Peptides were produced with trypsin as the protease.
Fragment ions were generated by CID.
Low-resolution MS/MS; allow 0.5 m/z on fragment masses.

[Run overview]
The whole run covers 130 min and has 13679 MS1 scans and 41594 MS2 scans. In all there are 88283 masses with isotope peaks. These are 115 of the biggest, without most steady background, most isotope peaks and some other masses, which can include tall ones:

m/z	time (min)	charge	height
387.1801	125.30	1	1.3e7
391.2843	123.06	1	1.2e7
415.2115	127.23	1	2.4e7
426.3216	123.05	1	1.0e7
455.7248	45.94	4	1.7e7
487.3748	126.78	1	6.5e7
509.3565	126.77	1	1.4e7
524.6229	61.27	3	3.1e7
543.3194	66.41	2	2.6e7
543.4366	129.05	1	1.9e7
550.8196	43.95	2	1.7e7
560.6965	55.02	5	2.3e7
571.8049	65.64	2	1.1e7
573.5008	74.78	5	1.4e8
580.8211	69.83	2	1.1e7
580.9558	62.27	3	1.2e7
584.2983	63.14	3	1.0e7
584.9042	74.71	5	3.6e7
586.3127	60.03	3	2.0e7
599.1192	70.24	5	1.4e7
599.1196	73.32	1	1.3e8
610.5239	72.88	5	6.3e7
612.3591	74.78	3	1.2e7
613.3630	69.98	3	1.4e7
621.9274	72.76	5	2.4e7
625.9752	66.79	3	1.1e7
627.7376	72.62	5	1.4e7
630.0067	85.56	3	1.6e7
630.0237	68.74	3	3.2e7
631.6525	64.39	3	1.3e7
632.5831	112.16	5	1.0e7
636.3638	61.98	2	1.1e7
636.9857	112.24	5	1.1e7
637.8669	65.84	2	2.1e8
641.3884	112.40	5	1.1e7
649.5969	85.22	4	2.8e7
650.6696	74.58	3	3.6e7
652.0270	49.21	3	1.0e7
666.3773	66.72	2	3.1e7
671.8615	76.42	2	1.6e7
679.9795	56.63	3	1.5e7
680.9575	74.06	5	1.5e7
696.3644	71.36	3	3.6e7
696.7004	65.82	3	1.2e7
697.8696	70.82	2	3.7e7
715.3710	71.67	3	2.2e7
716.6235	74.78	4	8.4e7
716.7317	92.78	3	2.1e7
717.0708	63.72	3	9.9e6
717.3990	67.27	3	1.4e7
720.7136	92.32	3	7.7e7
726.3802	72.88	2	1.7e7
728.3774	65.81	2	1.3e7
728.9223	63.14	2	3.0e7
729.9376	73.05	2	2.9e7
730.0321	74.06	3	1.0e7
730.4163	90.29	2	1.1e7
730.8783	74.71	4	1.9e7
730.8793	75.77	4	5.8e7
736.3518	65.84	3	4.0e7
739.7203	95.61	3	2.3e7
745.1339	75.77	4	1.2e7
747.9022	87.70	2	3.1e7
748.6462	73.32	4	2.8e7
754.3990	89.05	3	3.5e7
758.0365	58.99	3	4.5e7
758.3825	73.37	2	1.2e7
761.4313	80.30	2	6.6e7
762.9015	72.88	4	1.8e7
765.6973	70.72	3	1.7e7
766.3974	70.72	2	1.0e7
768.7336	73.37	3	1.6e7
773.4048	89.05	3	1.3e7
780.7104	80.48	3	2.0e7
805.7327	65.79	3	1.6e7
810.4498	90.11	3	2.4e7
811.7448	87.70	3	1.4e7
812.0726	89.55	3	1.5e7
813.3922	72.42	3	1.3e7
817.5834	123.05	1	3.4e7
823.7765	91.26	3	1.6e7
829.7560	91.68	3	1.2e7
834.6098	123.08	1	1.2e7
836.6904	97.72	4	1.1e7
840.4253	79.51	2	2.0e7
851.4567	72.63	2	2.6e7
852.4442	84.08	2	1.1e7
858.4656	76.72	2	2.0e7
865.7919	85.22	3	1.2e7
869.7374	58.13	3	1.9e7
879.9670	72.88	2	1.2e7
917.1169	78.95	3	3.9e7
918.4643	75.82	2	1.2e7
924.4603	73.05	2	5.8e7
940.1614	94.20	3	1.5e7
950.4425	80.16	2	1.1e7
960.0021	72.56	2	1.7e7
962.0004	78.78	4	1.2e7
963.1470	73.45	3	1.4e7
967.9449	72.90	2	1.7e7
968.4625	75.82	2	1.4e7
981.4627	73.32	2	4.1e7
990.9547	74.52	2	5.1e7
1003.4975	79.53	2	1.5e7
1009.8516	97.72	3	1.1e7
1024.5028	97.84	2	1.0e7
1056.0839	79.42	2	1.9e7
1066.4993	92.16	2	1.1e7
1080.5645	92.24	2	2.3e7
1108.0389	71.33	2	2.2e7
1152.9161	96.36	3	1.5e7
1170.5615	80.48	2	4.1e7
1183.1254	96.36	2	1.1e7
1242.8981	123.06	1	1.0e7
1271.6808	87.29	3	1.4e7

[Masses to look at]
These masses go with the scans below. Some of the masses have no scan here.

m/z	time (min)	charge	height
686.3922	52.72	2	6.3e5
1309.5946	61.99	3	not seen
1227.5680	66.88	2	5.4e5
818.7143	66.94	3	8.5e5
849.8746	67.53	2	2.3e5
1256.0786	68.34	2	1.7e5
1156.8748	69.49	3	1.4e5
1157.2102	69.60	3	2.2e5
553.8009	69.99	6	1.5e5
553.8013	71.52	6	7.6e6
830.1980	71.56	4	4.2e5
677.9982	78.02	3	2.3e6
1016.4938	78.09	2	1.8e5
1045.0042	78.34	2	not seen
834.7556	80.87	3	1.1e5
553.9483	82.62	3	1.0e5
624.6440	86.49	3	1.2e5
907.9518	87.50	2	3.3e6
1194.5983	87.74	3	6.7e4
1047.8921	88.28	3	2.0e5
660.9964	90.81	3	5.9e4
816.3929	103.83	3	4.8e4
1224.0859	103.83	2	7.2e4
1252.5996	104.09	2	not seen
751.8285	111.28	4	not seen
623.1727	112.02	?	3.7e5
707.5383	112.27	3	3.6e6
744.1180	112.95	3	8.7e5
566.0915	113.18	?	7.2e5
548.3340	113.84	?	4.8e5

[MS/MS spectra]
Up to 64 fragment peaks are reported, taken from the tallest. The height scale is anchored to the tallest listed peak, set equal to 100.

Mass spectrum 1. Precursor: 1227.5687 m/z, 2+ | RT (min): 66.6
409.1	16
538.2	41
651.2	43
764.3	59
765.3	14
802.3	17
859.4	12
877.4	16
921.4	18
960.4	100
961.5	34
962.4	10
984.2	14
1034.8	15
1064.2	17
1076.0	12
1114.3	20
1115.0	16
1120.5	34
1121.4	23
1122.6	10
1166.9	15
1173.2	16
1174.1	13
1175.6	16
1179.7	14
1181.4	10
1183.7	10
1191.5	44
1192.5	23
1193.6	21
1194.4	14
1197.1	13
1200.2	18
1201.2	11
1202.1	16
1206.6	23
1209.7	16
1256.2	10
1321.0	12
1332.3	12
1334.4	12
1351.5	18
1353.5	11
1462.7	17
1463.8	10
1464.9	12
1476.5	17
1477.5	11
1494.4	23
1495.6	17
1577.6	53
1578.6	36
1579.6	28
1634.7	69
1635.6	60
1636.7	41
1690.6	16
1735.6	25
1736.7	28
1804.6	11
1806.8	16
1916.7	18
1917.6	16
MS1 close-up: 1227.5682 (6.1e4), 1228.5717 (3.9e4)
Peak identities: y3 +YAR at 409.1 | y4 +E at 538.2 | y5 +L at 651.2 | y6 +L at 764.3 | y8 +PV at 960.4 | y9 +C[Carbamidomethyl] at 1120.5 | y10 +A at 1191.5 | y11 +C[Carbamidomethyl] at 1351.5 | y13 +PE at 1577.6 | y14 +G at 1634.7 | y15 +T at 1735.6 | y16 +A at 1806.8 | y18++ +TC[Carbamidomethyl] at 1034.8 | y19++ +C[Carbamidomethyl] at 1114.3 | b8 at 877.4 | b12 at 1334.4 | b13 +C[Carbamidomethyl] at 1494.4 | b15 +PV at 1690.6 | b17 +LL at 1916.7 | b7-H2O at 802.3 | b13-H2O at 1476.5 | b8-H2O or y15-H2O++ at 859.4 | y6 M+1 at 765.3 | y8 M+1 at 961.5 | y9 M+1 at 1121.4 | y10 M+1 at 1192.5 | b13-H2O M+1 at 1477.5 | b13 M+1 at 1495.6 | y13 M+1 at 1578.6 | y14 M+1 at 1635.6 | y15 M+1 at 1736.7 | b17 M+1 at 1917.6
Match: ILC[Carbamidomethyl]TC[Carbamidomethyl]ATGPEC[Carbamidomethyl]AC[Carbamidomethyl]PVLLEYAR
Confidence in the match: high

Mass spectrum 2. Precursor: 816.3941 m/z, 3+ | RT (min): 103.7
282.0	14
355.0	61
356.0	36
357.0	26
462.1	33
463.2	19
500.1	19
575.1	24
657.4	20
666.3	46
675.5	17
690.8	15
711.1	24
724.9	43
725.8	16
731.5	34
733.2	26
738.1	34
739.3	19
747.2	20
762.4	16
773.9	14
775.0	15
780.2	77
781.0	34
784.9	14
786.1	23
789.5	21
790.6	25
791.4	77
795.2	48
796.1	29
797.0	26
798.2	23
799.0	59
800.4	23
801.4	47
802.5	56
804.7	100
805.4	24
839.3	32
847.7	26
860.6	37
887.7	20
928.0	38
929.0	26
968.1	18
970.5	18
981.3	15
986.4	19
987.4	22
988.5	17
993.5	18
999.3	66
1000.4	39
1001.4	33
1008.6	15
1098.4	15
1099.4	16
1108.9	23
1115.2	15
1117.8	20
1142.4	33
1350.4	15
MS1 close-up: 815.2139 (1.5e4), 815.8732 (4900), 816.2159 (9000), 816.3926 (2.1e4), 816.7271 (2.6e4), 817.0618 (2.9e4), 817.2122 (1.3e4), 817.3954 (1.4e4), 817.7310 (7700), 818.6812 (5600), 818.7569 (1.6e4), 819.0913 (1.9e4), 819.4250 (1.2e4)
Peak identities: y4 at 462.1 | y5 +L at 575.1 | y6 +Y at 738.1 | y7 +T at 839.3 | y8 +C[Carbamidomethyl] at 999.3 | y8++ at 500.1 | y9 +V at 1098.4 | y12++ +FSE at 731.5 | y20++ at 1117.8 | b8 at 786.1 | b10 +TV at 986.4 | b13++ +FSE at 675.5 | b14++ +V at 724.9 | b15++ +C[Carbamidomethyl] at 804.7 | b18++ +TYL at 993.5 | y8-H2O at 981.3 | b13-H2O++ at 666.3 | b17-H2O++ at 928.0 | y6 M+1 at 739.3 | y8 M+1 at 1000.4
Match: VNAEGTVDTVFSEVC[Carbamidomethyl]TYLDSLK
Confidence in the match: high

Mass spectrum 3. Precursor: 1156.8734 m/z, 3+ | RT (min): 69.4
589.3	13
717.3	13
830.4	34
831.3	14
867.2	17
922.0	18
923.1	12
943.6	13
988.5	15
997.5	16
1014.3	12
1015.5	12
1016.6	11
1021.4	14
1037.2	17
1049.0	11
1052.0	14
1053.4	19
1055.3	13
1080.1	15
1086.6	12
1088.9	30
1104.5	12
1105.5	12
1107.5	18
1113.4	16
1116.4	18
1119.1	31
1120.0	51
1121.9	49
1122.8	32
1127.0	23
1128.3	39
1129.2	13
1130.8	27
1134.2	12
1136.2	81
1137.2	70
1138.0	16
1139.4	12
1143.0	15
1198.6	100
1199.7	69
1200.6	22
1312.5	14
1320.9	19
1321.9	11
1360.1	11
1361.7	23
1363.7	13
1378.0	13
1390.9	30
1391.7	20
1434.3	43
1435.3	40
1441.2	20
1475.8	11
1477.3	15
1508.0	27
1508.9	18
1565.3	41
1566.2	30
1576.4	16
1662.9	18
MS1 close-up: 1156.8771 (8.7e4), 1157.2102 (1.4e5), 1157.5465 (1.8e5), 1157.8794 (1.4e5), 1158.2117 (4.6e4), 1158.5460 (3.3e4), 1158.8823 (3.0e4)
Peak identities: y6 at 589.3 | y7 +Q at 717.3 | y8 +L at 830.4 | y9 +I at 943.6 | y10 +A at 1014.3 | y12 +PS at 1198.6 | y13 +Y at 1361.7 | y14 +N at 1475.8 | y16++ +KE at 867.2 | y19++ +QIQ at 1052.0 | y25++ at 1390.9 | y26++ +S at 1434.3 | y27++ +F at 1508.0 | y30+++ +PEN at 1119.1 | b9 at 1021.4 | b19++ at 1136.2 | b17-H2O++ at 988.5 | b19-H2O++ at 1127.0 | b17++ or y10-NH3 at 997.5 | y8 M+1 at 831.3 | y12 M+1 at 1199.7
Match: NPENFSGC[Carbamidomethyl]DFAQQIQKENYPSAILQAQAGDK
Confidence in the match: fairly high

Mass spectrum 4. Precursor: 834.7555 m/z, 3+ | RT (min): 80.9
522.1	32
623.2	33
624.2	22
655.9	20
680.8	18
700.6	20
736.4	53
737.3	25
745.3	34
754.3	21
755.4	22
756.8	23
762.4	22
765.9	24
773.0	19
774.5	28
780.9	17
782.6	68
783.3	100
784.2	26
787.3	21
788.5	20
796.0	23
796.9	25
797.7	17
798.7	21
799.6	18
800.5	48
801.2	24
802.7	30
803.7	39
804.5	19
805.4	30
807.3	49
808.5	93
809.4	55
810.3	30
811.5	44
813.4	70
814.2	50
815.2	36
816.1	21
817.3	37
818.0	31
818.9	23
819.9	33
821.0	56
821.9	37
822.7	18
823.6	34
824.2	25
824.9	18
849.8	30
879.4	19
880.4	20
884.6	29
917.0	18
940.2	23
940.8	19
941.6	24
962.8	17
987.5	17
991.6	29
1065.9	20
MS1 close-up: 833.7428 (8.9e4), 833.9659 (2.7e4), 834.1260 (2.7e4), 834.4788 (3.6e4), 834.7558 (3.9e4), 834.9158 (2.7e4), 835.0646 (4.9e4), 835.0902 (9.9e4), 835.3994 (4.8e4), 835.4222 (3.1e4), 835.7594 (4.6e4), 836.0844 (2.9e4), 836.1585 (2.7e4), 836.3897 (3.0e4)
Peak identities: y4 at 522.1 | y5 +T at 623.2 | y6 +I at 736.4 | y7 +A at 807.3 | b13++ at 680.8 | b14++ +Y at 762.4 | b15++ +T at 813.4 | y6 M+1 at 737.3
Match: LRSQALDAFDGADYTAAITFLDK
Confidence in the match: fairly high

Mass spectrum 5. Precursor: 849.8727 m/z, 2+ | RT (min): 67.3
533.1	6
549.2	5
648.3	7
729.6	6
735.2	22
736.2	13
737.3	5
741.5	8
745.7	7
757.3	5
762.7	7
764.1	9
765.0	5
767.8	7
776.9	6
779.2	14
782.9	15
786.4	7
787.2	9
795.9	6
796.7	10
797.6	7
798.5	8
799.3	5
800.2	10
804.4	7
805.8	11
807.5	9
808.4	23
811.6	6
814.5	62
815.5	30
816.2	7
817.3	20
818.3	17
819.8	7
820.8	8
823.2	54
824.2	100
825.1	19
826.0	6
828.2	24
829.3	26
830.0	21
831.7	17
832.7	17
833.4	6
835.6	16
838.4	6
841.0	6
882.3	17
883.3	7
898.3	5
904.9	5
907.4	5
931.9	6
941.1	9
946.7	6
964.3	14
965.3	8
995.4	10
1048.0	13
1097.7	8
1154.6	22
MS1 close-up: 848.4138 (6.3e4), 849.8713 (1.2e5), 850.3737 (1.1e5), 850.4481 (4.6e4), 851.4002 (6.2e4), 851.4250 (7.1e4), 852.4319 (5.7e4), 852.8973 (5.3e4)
Peak identities: y4 at 549.2 | y6 +GE at 735.2 | y7 +F at 882.3 | y8 +L at 995.4 | b7 at 817.3 | b8 +F at 964.3 | y6 M+1 at 736.2 | y7 M+1 at 883.3 | b8 M+1 at 965.3
Match: DADEC[Carbamidomethyl]LLFGEEIC[Carbamidomethyl]K
Confidence in the match: fairly high

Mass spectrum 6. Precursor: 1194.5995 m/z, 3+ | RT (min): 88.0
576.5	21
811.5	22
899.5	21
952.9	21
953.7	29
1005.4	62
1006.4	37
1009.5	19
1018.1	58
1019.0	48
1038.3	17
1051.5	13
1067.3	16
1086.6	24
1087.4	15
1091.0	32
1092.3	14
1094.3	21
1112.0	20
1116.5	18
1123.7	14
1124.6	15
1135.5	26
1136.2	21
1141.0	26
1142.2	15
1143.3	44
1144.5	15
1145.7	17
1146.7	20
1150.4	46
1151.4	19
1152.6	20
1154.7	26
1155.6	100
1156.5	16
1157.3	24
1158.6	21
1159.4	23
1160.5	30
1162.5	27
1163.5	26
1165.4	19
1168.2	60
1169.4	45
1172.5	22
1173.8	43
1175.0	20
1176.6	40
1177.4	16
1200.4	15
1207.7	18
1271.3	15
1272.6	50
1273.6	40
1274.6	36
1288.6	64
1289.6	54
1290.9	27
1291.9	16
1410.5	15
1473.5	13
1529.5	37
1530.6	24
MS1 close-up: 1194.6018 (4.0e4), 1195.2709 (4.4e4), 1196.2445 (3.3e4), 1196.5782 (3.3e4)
Peak identities: y10 at 1176.6 | y18++ at 1038.3 | y19++ +P at 1086.6 | y20++ +L at 1143.3 | y27+++ at 1051.5 | y28+++ +E at 1094.3 | b10 at 1200.4 | b12 +PL at 1410.5 | b19++ at 1091.0 | b23++ at 1288.6 | b27++ at 1529.5 | y10-H2O at 1158.6 | y10-NH3 at 1159.4 | a10 at 1172.5 | y10 M+1 at 1177.4
Match: DADEPQRLQFPLPSAQWSLEPGIPQWAN[Deamidated]YVK
Confidence in the match: low
Other contenders: DADEPQRLQFPLPSAQWSLEPGIPQ[Deamidated]WANYVK [very low]; DADEPQRLQFPLPSAQWSLEPGIPQWANYVK selected as M+1 [very low]; DADEPQRLQFPLPSAQ[Deamidated]WSLEPGIPQWANYVK [very low]

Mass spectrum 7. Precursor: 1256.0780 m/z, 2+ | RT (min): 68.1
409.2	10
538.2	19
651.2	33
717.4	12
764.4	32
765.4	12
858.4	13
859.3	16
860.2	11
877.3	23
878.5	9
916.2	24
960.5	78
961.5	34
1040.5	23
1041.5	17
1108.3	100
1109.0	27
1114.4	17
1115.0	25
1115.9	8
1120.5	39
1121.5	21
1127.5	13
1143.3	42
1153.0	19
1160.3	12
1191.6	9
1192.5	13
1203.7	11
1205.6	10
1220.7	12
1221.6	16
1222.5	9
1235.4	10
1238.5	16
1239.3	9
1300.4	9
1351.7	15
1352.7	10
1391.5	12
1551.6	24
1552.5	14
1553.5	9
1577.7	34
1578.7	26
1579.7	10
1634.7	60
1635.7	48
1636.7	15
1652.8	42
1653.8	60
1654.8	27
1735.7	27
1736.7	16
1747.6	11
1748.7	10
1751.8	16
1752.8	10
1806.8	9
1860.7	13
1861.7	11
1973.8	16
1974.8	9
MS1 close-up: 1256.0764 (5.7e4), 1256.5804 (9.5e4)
Relative to scan 1, the neutral mass is about 57.02 Da heavier. Recurring here: scan 1's y9, y10, y11, y13, y14, y15, y16 and y19++. Shifted by that mass: that scan's b12 to 1391.5, b13 to 1551.6, b15 to 1747.6, b17 to 1973.8.
Peak identities: y3 +YAR at 409.2 | y4 +E at 538.2 | y5 +L at 651.2 | y6 +L at 764.4 | y8 +PV at 960.5 | y9 +C[Carbamidomethyl] at 1120.5 | y10 +A at 1191.6 | y11 +C[Carbamidomethyl] at 1351.7 | y13 +PE at 1577.7 | y14 +G at 1634.7 | y15 +T at 1735.7 | y16 +A at 1806.8 | y19++ +C[Carbamidomethyl]TC[Carbamidomethyl] at 1114.4 | b7 at 877.3 | b10 +GPE at 1160.3 | b12 +C[Carbamidomethyl]A at 1391.5 | b13 +C[Carbamidomethyl] at 1551.6 | b15 +PV at 1747.6 | b16 +L at 1860.7 | b17 +L at 1973.8 | b7-H2O at 859.3 | y6 M+1 at 765.4 | b7-H2O M+1 at 860.2 | b7 M+1 at 878.5 | y8 M+1 at 961.5 | y9 M+1 at 1121.5 | y11 M+1 at 1352.7 | b13 M+1 at 1552.5 | y13 M+1 at 1578.7 | y14 M+1 at 1635.7 | y15 M+1 at 1736.7 | b15 M+1 at 1748.7 | b16 M+1 at 1861.7 | b17 M+1 at 1974.8
Match: [Carbamidomethyl]-ILC[Carbamidomethyl]TC[Carbamidomethyl]ATGPEC[Carbamidomethyl]AC[Carbamidomethyl]PVLLEYAR
Confidence in the match: medium

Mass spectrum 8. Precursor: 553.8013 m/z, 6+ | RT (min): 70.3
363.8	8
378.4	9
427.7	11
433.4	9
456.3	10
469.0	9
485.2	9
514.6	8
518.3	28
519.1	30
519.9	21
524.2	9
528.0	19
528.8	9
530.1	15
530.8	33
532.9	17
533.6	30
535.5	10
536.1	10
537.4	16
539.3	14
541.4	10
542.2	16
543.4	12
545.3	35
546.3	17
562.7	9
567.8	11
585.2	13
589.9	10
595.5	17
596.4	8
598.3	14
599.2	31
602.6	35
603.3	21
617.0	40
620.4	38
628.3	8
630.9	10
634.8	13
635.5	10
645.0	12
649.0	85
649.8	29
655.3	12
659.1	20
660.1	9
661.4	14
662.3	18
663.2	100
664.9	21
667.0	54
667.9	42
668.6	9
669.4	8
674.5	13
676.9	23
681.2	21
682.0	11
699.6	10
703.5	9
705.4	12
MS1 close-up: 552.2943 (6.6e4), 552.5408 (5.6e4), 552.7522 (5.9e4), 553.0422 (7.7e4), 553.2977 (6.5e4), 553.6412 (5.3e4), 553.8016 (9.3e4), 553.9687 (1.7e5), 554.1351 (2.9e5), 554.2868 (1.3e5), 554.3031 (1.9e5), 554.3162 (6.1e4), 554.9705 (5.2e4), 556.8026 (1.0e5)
Peak identities: -
Match: no confident match

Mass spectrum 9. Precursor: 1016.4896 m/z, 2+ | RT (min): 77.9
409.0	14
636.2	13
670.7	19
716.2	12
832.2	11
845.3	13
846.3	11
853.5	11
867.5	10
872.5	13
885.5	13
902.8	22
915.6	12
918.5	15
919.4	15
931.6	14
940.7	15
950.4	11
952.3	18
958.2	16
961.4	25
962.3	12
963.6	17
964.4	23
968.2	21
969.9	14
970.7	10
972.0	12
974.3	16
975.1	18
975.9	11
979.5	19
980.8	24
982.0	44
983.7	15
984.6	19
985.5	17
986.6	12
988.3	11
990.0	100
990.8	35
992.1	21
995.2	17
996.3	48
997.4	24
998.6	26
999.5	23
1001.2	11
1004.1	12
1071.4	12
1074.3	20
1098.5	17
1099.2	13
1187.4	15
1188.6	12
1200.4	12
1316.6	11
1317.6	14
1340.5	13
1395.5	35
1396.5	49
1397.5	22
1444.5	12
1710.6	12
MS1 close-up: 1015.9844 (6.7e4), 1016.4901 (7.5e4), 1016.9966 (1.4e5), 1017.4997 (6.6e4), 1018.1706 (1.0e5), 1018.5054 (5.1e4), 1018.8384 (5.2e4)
Peak identities: y7 at 832.2 | y8 +E at 961.4 | y10 +LI at 1187.4 | y11 +E at 1316.6 | y13 +GA at 1444.5 | y17++ at 988.3 | b7 at 716.2 | b8 +E at 845.3 | b10 +LI at 1071.4 | b11 +E at 1200.4 | b13-H2O at 1395.5 | y8 M+1 at 962.3 | y10 M+1 at 1188.6
Match: GHYTEGAELIENVMDVVR
Confidence in the match: fairly high

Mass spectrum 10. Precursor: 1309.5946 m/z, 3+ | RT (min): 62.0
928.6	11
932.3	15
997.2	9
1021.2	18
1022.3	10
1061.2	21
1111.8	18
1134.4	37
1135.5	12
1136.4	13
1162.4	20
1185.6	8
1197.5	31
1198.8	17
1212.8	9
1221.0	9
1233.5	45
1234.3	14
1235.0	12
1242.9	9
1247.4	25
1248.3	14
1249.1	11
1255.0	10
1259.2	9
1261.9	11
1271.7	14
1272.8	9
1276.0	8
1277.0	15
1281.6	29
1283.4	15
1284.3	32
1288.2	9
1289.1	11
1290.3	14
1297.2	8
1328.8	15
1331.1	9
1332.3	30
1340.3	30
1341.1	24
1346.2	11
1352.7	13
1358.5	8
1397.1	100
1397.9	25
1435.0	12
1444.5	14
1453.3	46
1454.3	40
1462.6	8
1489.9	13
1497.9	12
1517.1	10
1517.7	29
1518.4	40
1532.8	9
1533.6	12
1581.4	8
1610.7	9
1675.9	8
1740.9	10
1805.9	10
Peak identities: y9 at 1021.2 | y10 +L at 1134.4 | y11 +L at 1247.4 | b16++ at 997.2 | b18++ +ET at 1111.8 | b19++ +T at 1162.4 | b21++ +AA at 1233.5 | b22++ +T at 1284.3 | b24++ +LL at 1397.1 | b25++ +L at 1453.3 | b26++ +Q at 1517.7 | b28++ +GE at 1610.7 | b12-NH3 at 1462.6 | y13-NH3 or b25-H2O++ at 1444.5 | y17 or y31-H2O++ at 1805.9 | y9 M+1 at 1022.3 | y10 M+1 at 1135.5 | y11 M+1 at 1248.3
Match: RAAC[Carbamidomethyl]EQLHQ[Deamidated]QQQQQQEETTAATLLLQGEEEGEED
Confidence in the match: very low
Other contenders: RAAC[Carbamidomethyl]EQLHQQ[Deamidated]QQQQQEETTAATLLLQGEEEGEED [very low]; RAAC[Carbamidomethyl]EQ[Deamidated]LHQQQQQQQEETTAATLLLQGEEEGEED [very low]; RAAC[Carbamidomethyl]EQLHQQQQ[Deamidated]QQQEETTAATLLLQGEEEGEED [very low]
Too few site-determining ions to place the modification firmly.

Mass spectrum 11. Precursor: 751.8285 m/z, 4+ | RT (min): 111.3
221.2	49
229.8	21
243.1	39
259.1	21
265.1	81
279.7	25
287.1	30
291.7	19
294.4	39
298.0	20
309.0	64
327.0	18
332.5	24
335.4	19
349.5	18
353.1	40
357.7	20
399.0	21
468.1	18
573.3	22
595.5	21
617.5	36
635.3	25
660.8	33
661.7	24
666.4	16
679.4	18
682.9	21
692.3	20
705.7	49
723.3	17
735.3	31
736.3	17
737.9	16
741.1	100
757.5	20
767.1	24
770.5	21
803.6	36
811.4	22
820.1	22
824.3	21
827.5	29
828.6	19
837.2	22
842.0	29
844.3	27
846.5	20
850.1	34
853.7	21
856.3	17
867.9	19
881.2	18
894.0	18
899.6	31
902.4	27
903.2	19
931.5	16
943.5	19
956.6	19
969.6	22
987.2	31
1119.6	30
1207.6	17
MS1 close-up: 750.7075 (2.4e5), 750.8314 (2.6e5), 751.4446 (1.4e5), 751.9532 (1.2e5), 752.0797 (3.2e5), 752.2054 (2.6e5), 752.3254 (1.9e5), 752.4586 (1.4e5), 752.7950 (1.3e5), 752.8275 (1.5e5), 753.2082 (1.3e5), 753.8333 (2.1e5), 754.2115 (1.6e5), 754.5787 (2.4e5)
Peak identities: -
Match: none found

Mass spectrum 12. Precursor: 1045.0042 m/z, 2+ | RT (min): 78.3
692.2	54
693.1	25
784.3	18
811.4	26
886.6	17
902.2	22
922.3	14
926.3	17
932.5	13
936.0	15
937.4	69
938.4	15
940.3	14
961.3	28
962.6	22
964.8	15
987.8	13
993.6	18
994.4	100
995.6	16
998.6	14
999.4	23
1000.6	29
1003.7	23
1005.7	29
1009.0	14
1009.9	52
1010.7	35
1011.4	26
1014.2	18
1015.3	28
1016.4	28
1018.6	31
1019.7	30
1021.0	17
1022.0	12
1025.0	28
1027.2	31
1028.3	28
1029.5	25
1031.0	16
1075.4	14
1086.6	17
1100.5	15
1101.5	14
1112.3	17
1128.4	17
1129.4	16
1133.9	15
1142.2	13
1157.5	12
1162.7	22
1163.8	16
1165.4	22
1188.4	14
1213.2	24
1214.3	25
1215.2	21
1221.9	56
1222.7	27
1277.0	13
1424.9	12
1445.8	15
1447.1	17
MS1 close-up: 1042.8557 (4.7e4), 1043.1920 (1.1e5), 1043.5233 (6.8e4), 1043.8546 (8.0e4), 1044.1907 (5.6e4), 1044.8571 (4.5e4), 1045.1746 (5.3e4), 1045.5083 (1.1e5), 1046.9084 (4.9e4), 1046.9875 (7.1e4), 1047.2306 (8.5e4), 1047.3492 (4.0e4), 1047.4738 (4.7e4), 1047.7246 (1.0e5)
Peak identities: -
Match: no peptide assigned

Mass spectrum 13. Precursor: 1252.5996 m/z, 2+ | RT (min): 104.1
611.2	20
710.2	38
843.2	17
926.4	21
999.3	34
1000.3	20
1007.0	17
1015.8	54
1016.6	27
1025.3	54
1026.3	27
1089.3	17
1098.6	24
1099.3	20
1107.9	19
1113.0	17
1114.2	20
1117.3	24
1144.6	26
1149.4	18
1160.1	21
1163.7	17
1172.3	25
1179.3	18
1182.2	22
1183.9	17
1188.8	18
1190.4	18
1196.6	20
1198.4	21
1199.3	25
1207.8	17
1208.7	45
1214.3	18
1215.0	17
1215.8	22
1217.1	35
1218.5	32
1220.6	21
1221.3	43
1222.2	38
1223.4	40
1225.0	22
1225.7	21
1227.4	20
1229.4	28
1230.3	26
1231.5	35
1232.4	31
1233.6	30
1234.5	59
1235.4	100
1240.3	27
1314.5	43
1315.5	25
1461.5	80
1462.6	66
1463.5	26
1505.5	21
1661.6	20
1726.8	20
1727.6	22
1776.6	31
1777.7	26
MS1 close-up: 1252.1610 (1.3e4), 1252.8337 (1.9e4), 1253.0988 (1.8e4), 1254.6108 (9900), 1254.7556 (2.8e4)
Peak identities: y8 at 999.3 | y9 +V at 1098.6 | y10 +E at 1227.4 | y11 +S at 1314.5 | y12 +F at 1461.5 | y14 +TV at 1661.6 | y15 +D at 1776.6 | y20++ at 1117.3 | b8 at 843.2 | b11 +TVF at 1190.4 | b14 +SEV at 1505.5 | b6-H2O at 611.2 | b7-H2O at 710.2 | b9-H2O at 926.4 | b10-H2O at 1025.3 | b11-H2O at 1172.3 | y8 M+1 at 1000.3 | y11 M+1 at 1315.5 | y12 M+1 at 1462.6 | y15 M+1 at 1777.7
Match: [Carbamidomethyl]-VNAEGTVDTVFSEVC[Carbamidomethyl]TYLDSLK
Confidence in the match: very low

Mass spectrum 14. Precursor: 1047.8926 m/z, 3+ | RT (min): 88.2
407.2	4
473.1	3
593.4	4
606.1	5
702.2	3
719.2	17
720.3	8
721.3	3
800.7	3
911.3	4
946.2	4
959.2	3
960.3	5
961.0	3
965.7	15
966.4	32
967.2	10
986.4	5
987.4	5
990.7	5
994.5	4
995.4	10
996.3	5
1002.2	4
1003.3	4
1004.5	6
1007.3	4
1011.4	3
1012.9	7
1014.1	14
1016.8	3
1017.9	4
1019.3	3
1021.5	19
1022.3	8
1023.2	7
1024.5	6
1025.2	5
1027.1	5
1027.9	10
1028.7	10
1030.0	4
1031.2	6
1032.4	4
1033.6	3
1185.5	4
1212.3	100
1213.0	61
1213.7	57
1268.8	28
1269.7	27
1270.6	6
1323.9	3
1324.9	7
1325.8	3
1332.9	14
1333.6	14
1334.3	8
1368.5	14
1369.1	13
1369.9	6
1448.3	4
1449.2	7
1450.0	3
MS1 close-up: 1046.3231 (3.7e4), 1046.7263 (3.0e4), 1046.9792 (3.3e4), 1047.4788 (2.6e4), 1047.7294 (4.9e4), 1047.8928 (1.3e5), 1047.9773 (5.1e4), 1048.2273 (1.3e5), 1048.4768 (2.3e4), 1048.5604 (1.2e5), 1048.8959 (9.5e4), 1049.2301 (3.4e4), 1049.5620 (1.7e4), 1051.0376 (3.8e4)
Peak identities: y9 at 987.4 | y11++ +TP at 593.4 | y19++ at 1021.5 | y23++ at 1212.3 | y24++ +L at 1268.8 | y25++ +Q at 1332.9 | y26++ +A at 1368.5 | y27++ +C[Carbamidomethyl] at 1448.3 | b3 +FVC[Carbamidomethyl] at 407.2 | b6 +AQL at 719.2 | b11 at 1213.7 | b6 M+1 at 720.3
Match: FVC[Carbamidomethyl]AQLPNAVLESISVIDTPGILSGEKQR
Confidence in the match: fairly high

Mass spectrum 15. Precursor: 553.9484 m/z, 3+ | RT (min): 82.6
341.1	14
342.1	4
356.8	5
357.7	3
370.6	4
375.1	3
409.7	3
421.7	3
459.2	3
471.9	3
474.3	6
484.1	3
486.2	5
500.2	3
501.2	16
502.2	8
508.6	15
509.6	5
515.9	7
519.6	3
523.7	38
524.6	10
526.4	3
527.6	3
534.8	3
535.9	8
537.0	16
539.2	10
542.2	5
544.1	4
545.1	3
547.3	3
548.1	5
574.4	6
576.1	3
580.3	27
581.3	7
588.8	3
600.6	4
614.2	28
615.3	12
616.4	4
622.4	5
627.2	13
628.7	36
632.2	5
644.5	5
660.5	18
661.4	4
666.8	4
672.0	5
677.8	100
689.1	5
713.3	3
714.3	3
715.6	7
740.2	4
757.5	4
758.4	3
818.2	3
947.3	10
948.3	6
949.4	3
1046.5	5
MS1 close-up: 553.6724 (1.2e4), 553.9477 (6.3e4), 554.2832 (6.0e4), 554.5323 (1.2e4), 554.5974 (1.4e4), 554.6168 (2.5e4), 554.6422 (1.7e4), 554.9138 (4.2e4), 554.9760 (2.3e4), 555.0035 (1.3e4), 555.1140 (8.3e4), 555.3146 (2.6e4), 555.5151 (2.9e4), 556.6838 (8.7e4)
Peak identities: y3 +PPK at 341.1 | y4 +C[Carbamidomethyl] at 501.2 | y5 +L at 614.2 | y6 +V at 713.3 | y7++ +E at 421.7 | y8++ +E at 486.2 | b4 at 576.1 | b6 +LE at 818.2 | b7 +E at 947.3 | b8 +V at 1046.5 | b8++ at 523.7 | b9++ +L at 580.3 | b10++ +C[Carbamidomethyl] at 660.5 | y5 M+1 at 615.3 | b7 M+1 at 948.3
Match: [Carbamidomethyl]-IEEFLEEVLC[Carbamidomethyl]PPK
Confidence in the match: very low

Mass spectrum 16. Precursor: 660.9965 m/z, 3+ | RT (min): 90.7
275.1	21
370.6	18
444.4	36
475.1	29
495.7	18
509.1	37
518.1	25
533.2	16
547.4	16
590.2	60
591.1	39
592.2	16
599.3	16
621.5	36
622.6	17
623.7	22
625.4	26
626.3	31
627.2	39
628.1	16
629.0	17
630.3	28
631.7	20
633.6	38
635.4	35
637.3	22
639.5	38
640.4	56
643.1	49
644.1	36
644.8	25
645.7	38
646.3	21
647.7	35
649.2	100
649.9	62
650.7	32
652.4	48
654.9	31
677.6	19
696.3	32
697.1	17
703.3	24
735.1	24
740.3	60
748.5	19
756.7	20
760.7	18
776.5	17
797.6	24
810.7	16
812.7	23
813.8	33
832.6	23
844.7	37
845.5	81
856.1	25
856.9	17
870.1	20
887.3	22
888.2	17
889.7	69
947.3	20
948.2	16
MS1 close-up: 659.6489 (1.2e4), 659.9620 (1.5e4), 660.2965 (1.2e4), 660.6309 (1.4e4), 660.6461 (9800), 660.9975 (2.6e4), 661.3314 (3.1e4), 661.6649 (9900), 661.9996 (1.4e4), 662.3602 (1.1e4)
Peak identities: -
Match: no confident match

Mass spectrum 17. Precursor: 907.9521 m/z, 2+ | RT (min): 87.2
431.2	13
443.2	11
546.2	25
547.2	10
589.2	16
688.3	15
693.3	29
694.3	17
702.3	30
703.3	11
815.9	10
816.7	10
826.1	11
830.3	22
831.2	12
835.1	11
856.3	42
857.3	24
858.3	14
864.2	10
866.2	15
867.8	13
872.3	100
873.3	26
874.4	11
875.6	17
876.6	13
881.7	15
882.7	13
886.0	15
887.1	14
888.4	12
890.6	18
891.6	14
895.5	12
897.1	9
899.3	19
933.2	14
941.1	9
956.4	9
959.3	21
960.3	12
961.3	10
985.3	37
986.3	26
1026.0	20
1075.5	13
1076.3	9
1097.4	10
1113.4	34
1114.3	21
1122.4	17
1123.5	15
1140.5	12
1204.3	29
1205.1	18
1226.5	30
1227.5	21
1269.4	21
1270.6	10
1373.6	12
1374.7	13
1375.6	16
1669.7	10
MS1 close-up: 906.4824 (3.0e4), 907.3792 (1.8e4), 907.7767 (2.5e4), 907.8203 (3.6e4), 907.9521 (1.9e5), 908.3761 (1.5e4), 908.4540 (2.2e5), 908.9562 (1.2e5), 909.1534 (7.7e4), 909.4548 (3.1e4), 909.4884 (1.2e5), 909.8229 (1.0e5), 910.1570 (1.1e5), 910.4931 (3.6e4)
Peak identities: y4 at 431.2 | y5 +D at 546.2 | y6 +F at 693.3 | y7 +Y at 856.3 | y8 +E at 985.3 | y9 +Q at 1113.4 | y10 +L at 1226.5 | y11 +F at 1373.6 | y13++ +EQ at 815.9 | y14++ +L at 872.3 | b5 at 589.2 | b6 +L at 702.3 | b7 +Q at 830.3 | b8 +E at 959.3 | b9 +Y at 1122.4 | b10 +F at 1269.4 | y5 M+1 at 547.2 | b6 M+1 at 703.3 | b7 M+1 at 831.2 | y7 M+1 at 857.3 | b8 M+1 at 960.3 | y8 M+1 at 986.3 | y9 M+1 at 1114.3 | b9 M+1 at 1123.5 | y10 M+1 at 1227.5 | b10 M+1 at 1270.6 | y11 M+1 at 1374.7
Match: ALEQFLQEYFDGNLK
Confidence in the match: high

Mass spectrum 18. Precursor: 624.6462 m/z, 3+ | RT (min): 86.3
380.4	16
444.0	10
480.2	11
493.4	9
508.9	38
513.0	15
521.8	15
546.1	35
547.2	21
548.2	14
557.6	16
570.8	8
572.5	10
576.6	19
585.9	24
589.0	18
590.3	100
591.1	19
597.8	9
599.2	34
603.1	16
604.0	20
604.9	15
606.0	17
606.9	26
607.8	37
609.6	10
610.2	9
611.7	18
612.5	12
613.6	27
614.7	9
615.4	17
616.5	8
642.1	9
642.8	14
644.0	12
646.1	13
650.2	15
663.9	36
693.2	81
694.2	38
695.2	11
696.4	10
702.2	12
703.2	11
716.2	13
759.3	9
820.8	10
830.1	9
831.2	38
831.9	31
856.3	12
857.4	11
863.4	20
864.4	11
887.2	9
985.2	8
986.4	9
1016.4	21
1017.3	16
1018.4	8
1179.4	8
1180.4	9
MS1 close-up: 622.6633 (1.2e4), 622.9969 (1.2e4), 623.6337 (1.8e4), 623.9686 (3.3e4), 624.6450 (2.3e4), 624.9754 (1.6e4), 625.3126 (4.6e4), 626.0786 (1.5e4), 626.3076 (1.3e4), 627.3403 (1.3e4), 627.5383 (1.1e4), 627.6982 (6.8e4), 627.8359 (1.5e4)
Peak identities: y5 at 546.1 | y6 +F at 693.2 | y7 +Y at 856.3 | y8 +E at 985.2 | y8++ at 493.4 | b5 at 646.1 | b6 +L at 759.3 | b7 +Q at 887.2 | b8 +E at 1016.4 | b8++ at 508.9 | b9 +Y at 1179.4 | b9++ at 590.3 | b10++ +F at 663.9 | b14++ or y14-H2O++ at 863.4 | y6 M+1 at 694.2 | b8 M+1 at 1017.3
Match: [Carbamidomethyl]-ALEQFLQEYFDGNLK
Confidence in the match: very low
Other contenders: ALE[Carbamidomethyl]QFLQEYFDGNLK [very low]; ALEQFLQE[Carbamidomethyl]YFDGNLK [very low]
Too few site-determining ions to place the modification firmly.

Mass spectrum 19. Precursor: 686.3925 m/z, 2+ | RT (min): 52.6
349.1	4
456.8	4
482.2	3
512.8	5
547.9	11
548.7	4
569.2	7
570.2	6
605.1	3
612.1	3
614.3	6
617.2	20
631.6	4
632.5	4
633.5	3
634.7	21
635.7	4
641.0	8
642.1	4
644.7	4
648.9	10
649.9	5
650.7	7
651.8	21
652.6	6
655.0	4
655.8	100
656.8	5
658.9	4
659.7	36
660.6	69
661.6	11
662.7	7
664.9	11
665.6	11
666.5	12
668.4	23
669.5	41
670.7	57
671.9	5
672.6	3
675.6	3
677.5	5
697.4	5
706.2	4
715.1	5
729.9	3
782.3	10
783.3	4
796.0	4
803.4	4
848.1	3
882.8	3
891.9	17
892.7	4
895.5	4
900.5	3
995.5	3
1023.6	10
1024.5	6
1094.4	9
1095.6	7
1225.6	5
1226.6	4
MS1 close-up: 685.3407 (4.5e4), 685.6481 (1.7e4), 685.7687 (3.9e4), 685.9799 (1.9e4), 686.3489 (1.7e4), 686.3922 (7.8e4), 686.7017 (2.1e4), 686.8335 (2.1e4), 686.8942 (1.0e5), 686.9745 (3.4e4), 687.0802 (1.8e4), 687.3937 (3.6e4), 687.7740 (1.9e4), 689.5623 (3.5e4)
Peak identities: y3 +AMK at 349.1 | y7 at 803.4 | b4 at 569.2 | b5 +V at 668.4 | b6 +N at 782.3 | b7 +L at 895.5 | b8 +Q at 1023.6 | b9 +A at 1094.4 | b9++ at 547.9 | b10 +M at 1225.6 | a8 at 995.5 | b6 M+1 at 783.3 | b8 M+1 at 1024.5 | b9 M+1 at 1095.6 | b10 M+1 at 1226.6
Match: LRLE[Carbamidomethyl]VNLQAMK
Confidence in the match: very low
Other contenders: [Carbamidomethyl]-LRLEVNLQAMK [very low]
Too few site-determining ions to place the modification firmly.

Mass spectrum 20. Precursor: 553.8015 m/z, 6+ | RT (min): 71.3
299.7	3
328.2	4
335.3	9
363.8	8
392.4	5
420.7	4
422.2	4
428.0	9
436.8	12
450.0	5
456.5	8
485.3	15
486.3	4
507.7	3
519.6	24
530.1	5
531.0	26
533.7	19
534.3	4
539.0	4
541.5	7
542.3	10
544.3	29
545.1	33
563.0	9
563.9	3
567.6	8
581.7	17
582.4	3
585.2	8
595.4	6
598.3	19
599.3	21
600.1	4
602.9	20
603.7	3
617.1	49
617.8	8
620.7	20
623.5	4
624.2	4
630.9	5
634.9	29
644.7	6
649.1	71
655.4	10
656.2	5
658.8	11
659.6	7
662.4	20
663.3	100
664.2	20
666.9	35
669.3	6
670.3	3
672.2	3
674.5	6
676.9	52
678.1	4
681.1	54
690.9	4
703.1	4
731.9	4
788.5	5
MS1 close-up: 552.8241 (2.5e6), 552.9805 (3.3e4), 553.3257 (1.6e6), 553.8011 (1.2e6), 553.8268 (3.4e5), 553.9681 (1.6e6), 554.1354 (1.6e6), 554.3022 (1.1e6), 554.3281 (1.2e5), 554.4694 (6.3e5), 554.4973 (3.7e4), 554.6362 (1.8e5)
Peak identities: -
Match: no confident match

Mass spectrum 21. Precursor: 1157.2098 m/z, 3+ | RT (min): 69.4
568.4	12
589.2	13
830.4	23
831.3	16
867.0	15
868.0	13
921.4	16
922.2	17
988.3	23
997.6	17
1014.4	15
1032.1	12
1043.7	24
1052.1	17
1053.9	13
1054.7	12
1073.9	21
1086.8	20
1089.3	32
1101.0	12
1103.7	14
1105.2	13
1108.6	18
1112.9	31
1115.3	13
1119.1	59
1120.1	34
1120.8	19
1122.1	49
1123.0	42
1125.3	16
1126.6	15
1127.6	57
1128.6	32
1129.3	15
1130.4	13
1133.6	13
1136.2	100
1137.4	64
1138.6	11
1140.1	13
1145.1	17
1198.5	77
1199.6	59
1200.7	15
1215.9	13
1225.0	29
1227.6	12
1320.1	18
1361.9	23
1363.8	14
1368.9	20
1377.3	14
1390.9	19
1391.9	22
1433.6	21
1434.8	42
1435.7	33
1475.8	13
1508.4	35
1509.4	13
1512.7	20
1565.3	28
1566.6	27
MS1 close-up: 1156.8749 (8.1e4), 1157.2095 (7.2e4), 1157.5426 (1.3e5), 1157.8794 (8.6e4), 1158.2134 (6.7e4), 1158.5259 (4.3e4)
Peak identities: y6 at 589.2 | y8 +LQ at 830.4 | y10 +AI at 1014.4 | y12 +PS at 1198.5 | y14 +NY at 1475.8 | y16++ +KE at 867.0 | y22++ at 1225.0 | y25++ +GC[Carbamidomethyl]D at 1390.9 | y29+++ at 1086.8 | y30+++ +P at 1119.1 | b19++ at 1136.2 | b23++ at 1320.1 | b17++ or y10-NH3 at 997.6 | y12 M+1 at 1199.6
Match: NPENFSGC[Carbamidomethyl]DFAQQIQKENYPSAILQAQAGDK selected as M+1
Confidence in the match: low
Other contenders: NPENFSGC[Carbamidomethyl]DFAQQIQ[Deamidated]KENYPSAILQAQAGDK [very low]; NPENFSGC[Carbamidomethyl]DFAQQ[Deamidated]IQKENYPSAILQAQAGDK [very low]

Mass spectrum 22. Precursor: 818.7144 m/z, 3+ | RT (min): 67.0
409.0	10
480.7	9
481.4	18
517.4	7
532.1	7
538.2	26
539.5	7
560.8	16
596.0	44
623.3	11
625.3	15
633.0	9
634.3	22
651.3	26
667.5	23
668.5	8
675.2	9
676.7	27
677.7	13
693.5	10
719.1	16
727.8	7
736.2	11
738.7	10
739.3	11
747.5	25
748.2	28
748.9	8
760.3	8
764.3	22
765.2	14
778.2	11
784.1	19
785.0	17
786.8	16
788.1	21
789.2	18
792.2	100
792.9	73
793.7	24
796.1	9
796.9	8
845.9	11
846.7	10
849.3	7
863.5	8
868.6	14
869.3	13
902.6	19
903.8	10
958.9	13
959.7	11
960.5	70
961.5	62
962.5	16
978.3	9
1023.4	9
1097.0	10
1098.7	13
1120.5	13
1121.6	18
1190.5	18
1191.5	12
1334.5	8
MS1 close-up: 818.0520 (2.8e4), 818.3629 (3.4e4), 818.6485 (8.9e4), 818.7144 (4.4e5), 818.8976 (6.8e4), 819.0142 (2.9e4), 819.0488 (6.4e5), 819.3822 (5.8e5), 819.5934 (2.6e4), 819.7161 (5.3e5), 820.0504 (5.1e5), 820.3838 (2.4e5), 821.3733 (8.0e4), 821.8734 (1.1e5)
The same neutral mass as scan 1, in a different charge state and at about the same time. The peaks in common include that scan's b12, y3, y4, y5, y6, y8 and y9.
Peak identities: y3 +YAR at 409.0 | y4 +E at 538.2 | y5 +L at 651.3 | y6 +L at 764.3 | y7 +V at 863.5 | y8 +P at 960.5 | y8++ at 480.7 | y9 +C[Carbamidomethyl] at 1120.5 | y9++ at 560.8 | y10++ +A at 596.0 | y15++ at 868.6 | b12 at 1334.5 | b15++ +C[Carbamidomethyl]PV at 845.9 | b16++ +L at 902.6 | b17++ +L at 958.9 | b18++ +E at 1023.4 | y5-NH3 at 634.3 | b11-H2O++ at 623.3 | a8 at 849.3 | y6 M+1 at 765.2
Match: ILC[Carbamidomethyl]TC[Carbamidomethyl]ATGPEC[Carbamidomethyl]AC[Carbamidomethyl]PVLLEYAR
Confidence in the match: high

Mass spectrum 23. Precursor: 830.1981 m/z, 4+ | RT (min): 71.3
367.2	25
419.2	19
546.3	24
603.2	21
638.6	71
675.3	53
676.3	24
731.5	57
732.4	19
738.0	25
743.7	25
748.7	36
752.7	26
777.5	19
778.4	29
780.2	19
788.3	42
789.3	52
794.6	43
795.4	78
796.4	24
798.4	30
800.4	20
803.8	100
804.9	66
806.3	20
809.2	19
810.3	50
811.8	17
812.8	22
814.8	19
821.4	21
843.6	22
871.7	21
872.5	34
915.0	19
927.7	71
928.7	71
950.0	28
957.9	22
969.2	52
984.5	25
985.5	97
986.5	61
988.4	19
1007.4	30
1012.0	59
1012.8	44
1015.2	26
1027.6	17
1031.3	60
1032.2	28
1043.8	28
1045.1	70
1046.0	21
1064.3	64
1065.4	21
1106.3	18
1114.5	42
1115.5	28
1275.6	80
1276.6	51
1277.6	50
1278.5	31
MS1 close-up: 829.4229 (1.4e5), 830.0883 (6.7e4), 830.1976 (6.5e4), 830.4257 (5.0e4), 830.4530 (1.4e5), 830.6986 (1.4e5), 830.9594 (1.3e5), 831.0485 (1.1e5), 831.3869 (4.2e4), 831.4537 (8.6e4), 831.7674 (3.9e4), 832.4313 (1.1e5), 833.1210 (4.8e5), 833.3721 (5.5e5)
Peak identities: -
Match: no reliable match

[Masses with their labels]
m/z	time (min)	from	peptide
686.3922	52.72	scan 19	LRLE[Carbamidomethyl]VNLQAMK (only a guess)
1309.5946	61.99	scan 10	RAAC[Carbamidomethyl]EQLHQ[Deamidated]QQQQQQEETTAATLLLQGEEEGEED (only a guess)
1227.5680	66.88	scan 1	ILC[Carbamidomethyl]TC[Carbamidomethyl]ATGPEC[Carbamidomethyl]AC[Carbamidomethyl]PVLLEYAR
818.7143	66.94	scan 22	ILC[Carbamidomethyl]TC[Carbamidomethyl]ATGPEC[Carbamidomethyl]AC[Carbamidomethyl]PVLLEYAR
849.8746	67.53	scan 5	DADEC[Carbamidomethyl]LLFGEEIC[Carbamidomethyl]K
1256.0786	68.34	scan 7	[Carbamidomethyl]-ILC[Carbamidomethyl]TC[Carbamidomethyl]ATGPEC[Carbamidomethyl]AC[Carbamidomethyl]PVLLEYAR (uncertain)
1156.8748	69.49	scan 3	NPENFSGC[Carbamidomethyl]DFAQQIQKENYPSAILQAQAGDK
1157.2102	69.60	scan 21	NPENFSGC[Carbamidomethyl]DFAQQIQKENYPSAILQAQAGDK selected as M+1 (only a guess)
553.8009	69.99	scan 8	not assigned
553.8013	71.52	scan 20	not assigned
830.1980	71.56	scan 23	not assigned
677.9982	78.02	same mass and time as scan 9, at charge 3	GHYTEGAELIENVMDVVR
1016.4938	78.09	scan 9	GHYTEGAELIENVMDVVR
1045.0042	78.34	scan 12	not assigned
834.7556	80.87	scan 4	LRSQALDAFDGADYTAAITFLDK
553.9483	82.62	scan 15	[Carbamidomethyl]-IEEFLEEVLC[Carbamidomethyl]PPK (only a guess)
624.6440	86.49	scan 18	[Carbamidomethyl]-ALEQFLQEYFDGNLK (only a guess)
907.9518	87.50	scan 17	ALEQFLQEYFDGNLK
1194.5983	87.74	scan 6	DADEPQRLQFPLPSAQWSLEPGIPQWAN[Deamidated]YVK (modification uncertain)
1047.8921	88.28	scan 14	FVC[Carbamidomethyl]AQLPNAVLESISVIDTPGILSGEKQR
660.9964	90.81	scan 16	not assigned
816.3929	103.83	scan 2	VNAEGTVDTVFSEVC[Carbamidomethyl]TYLDSLK
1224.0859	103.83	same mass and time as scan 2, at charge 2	VNAEGTVDTVFSEVC[Carbamidomethyl]TYLDSLK
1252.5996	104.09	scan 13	[Carbamidomethyl]-VNAEGTVDTVFSEVC[Carbamidomethyl]TYLDSLK (only a guess)
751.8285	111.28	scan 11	not assigned
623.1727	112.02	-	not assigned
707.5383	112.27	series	probably a PEG-type polymer or detergent, in a series 44.026 Da apart in neutral mass
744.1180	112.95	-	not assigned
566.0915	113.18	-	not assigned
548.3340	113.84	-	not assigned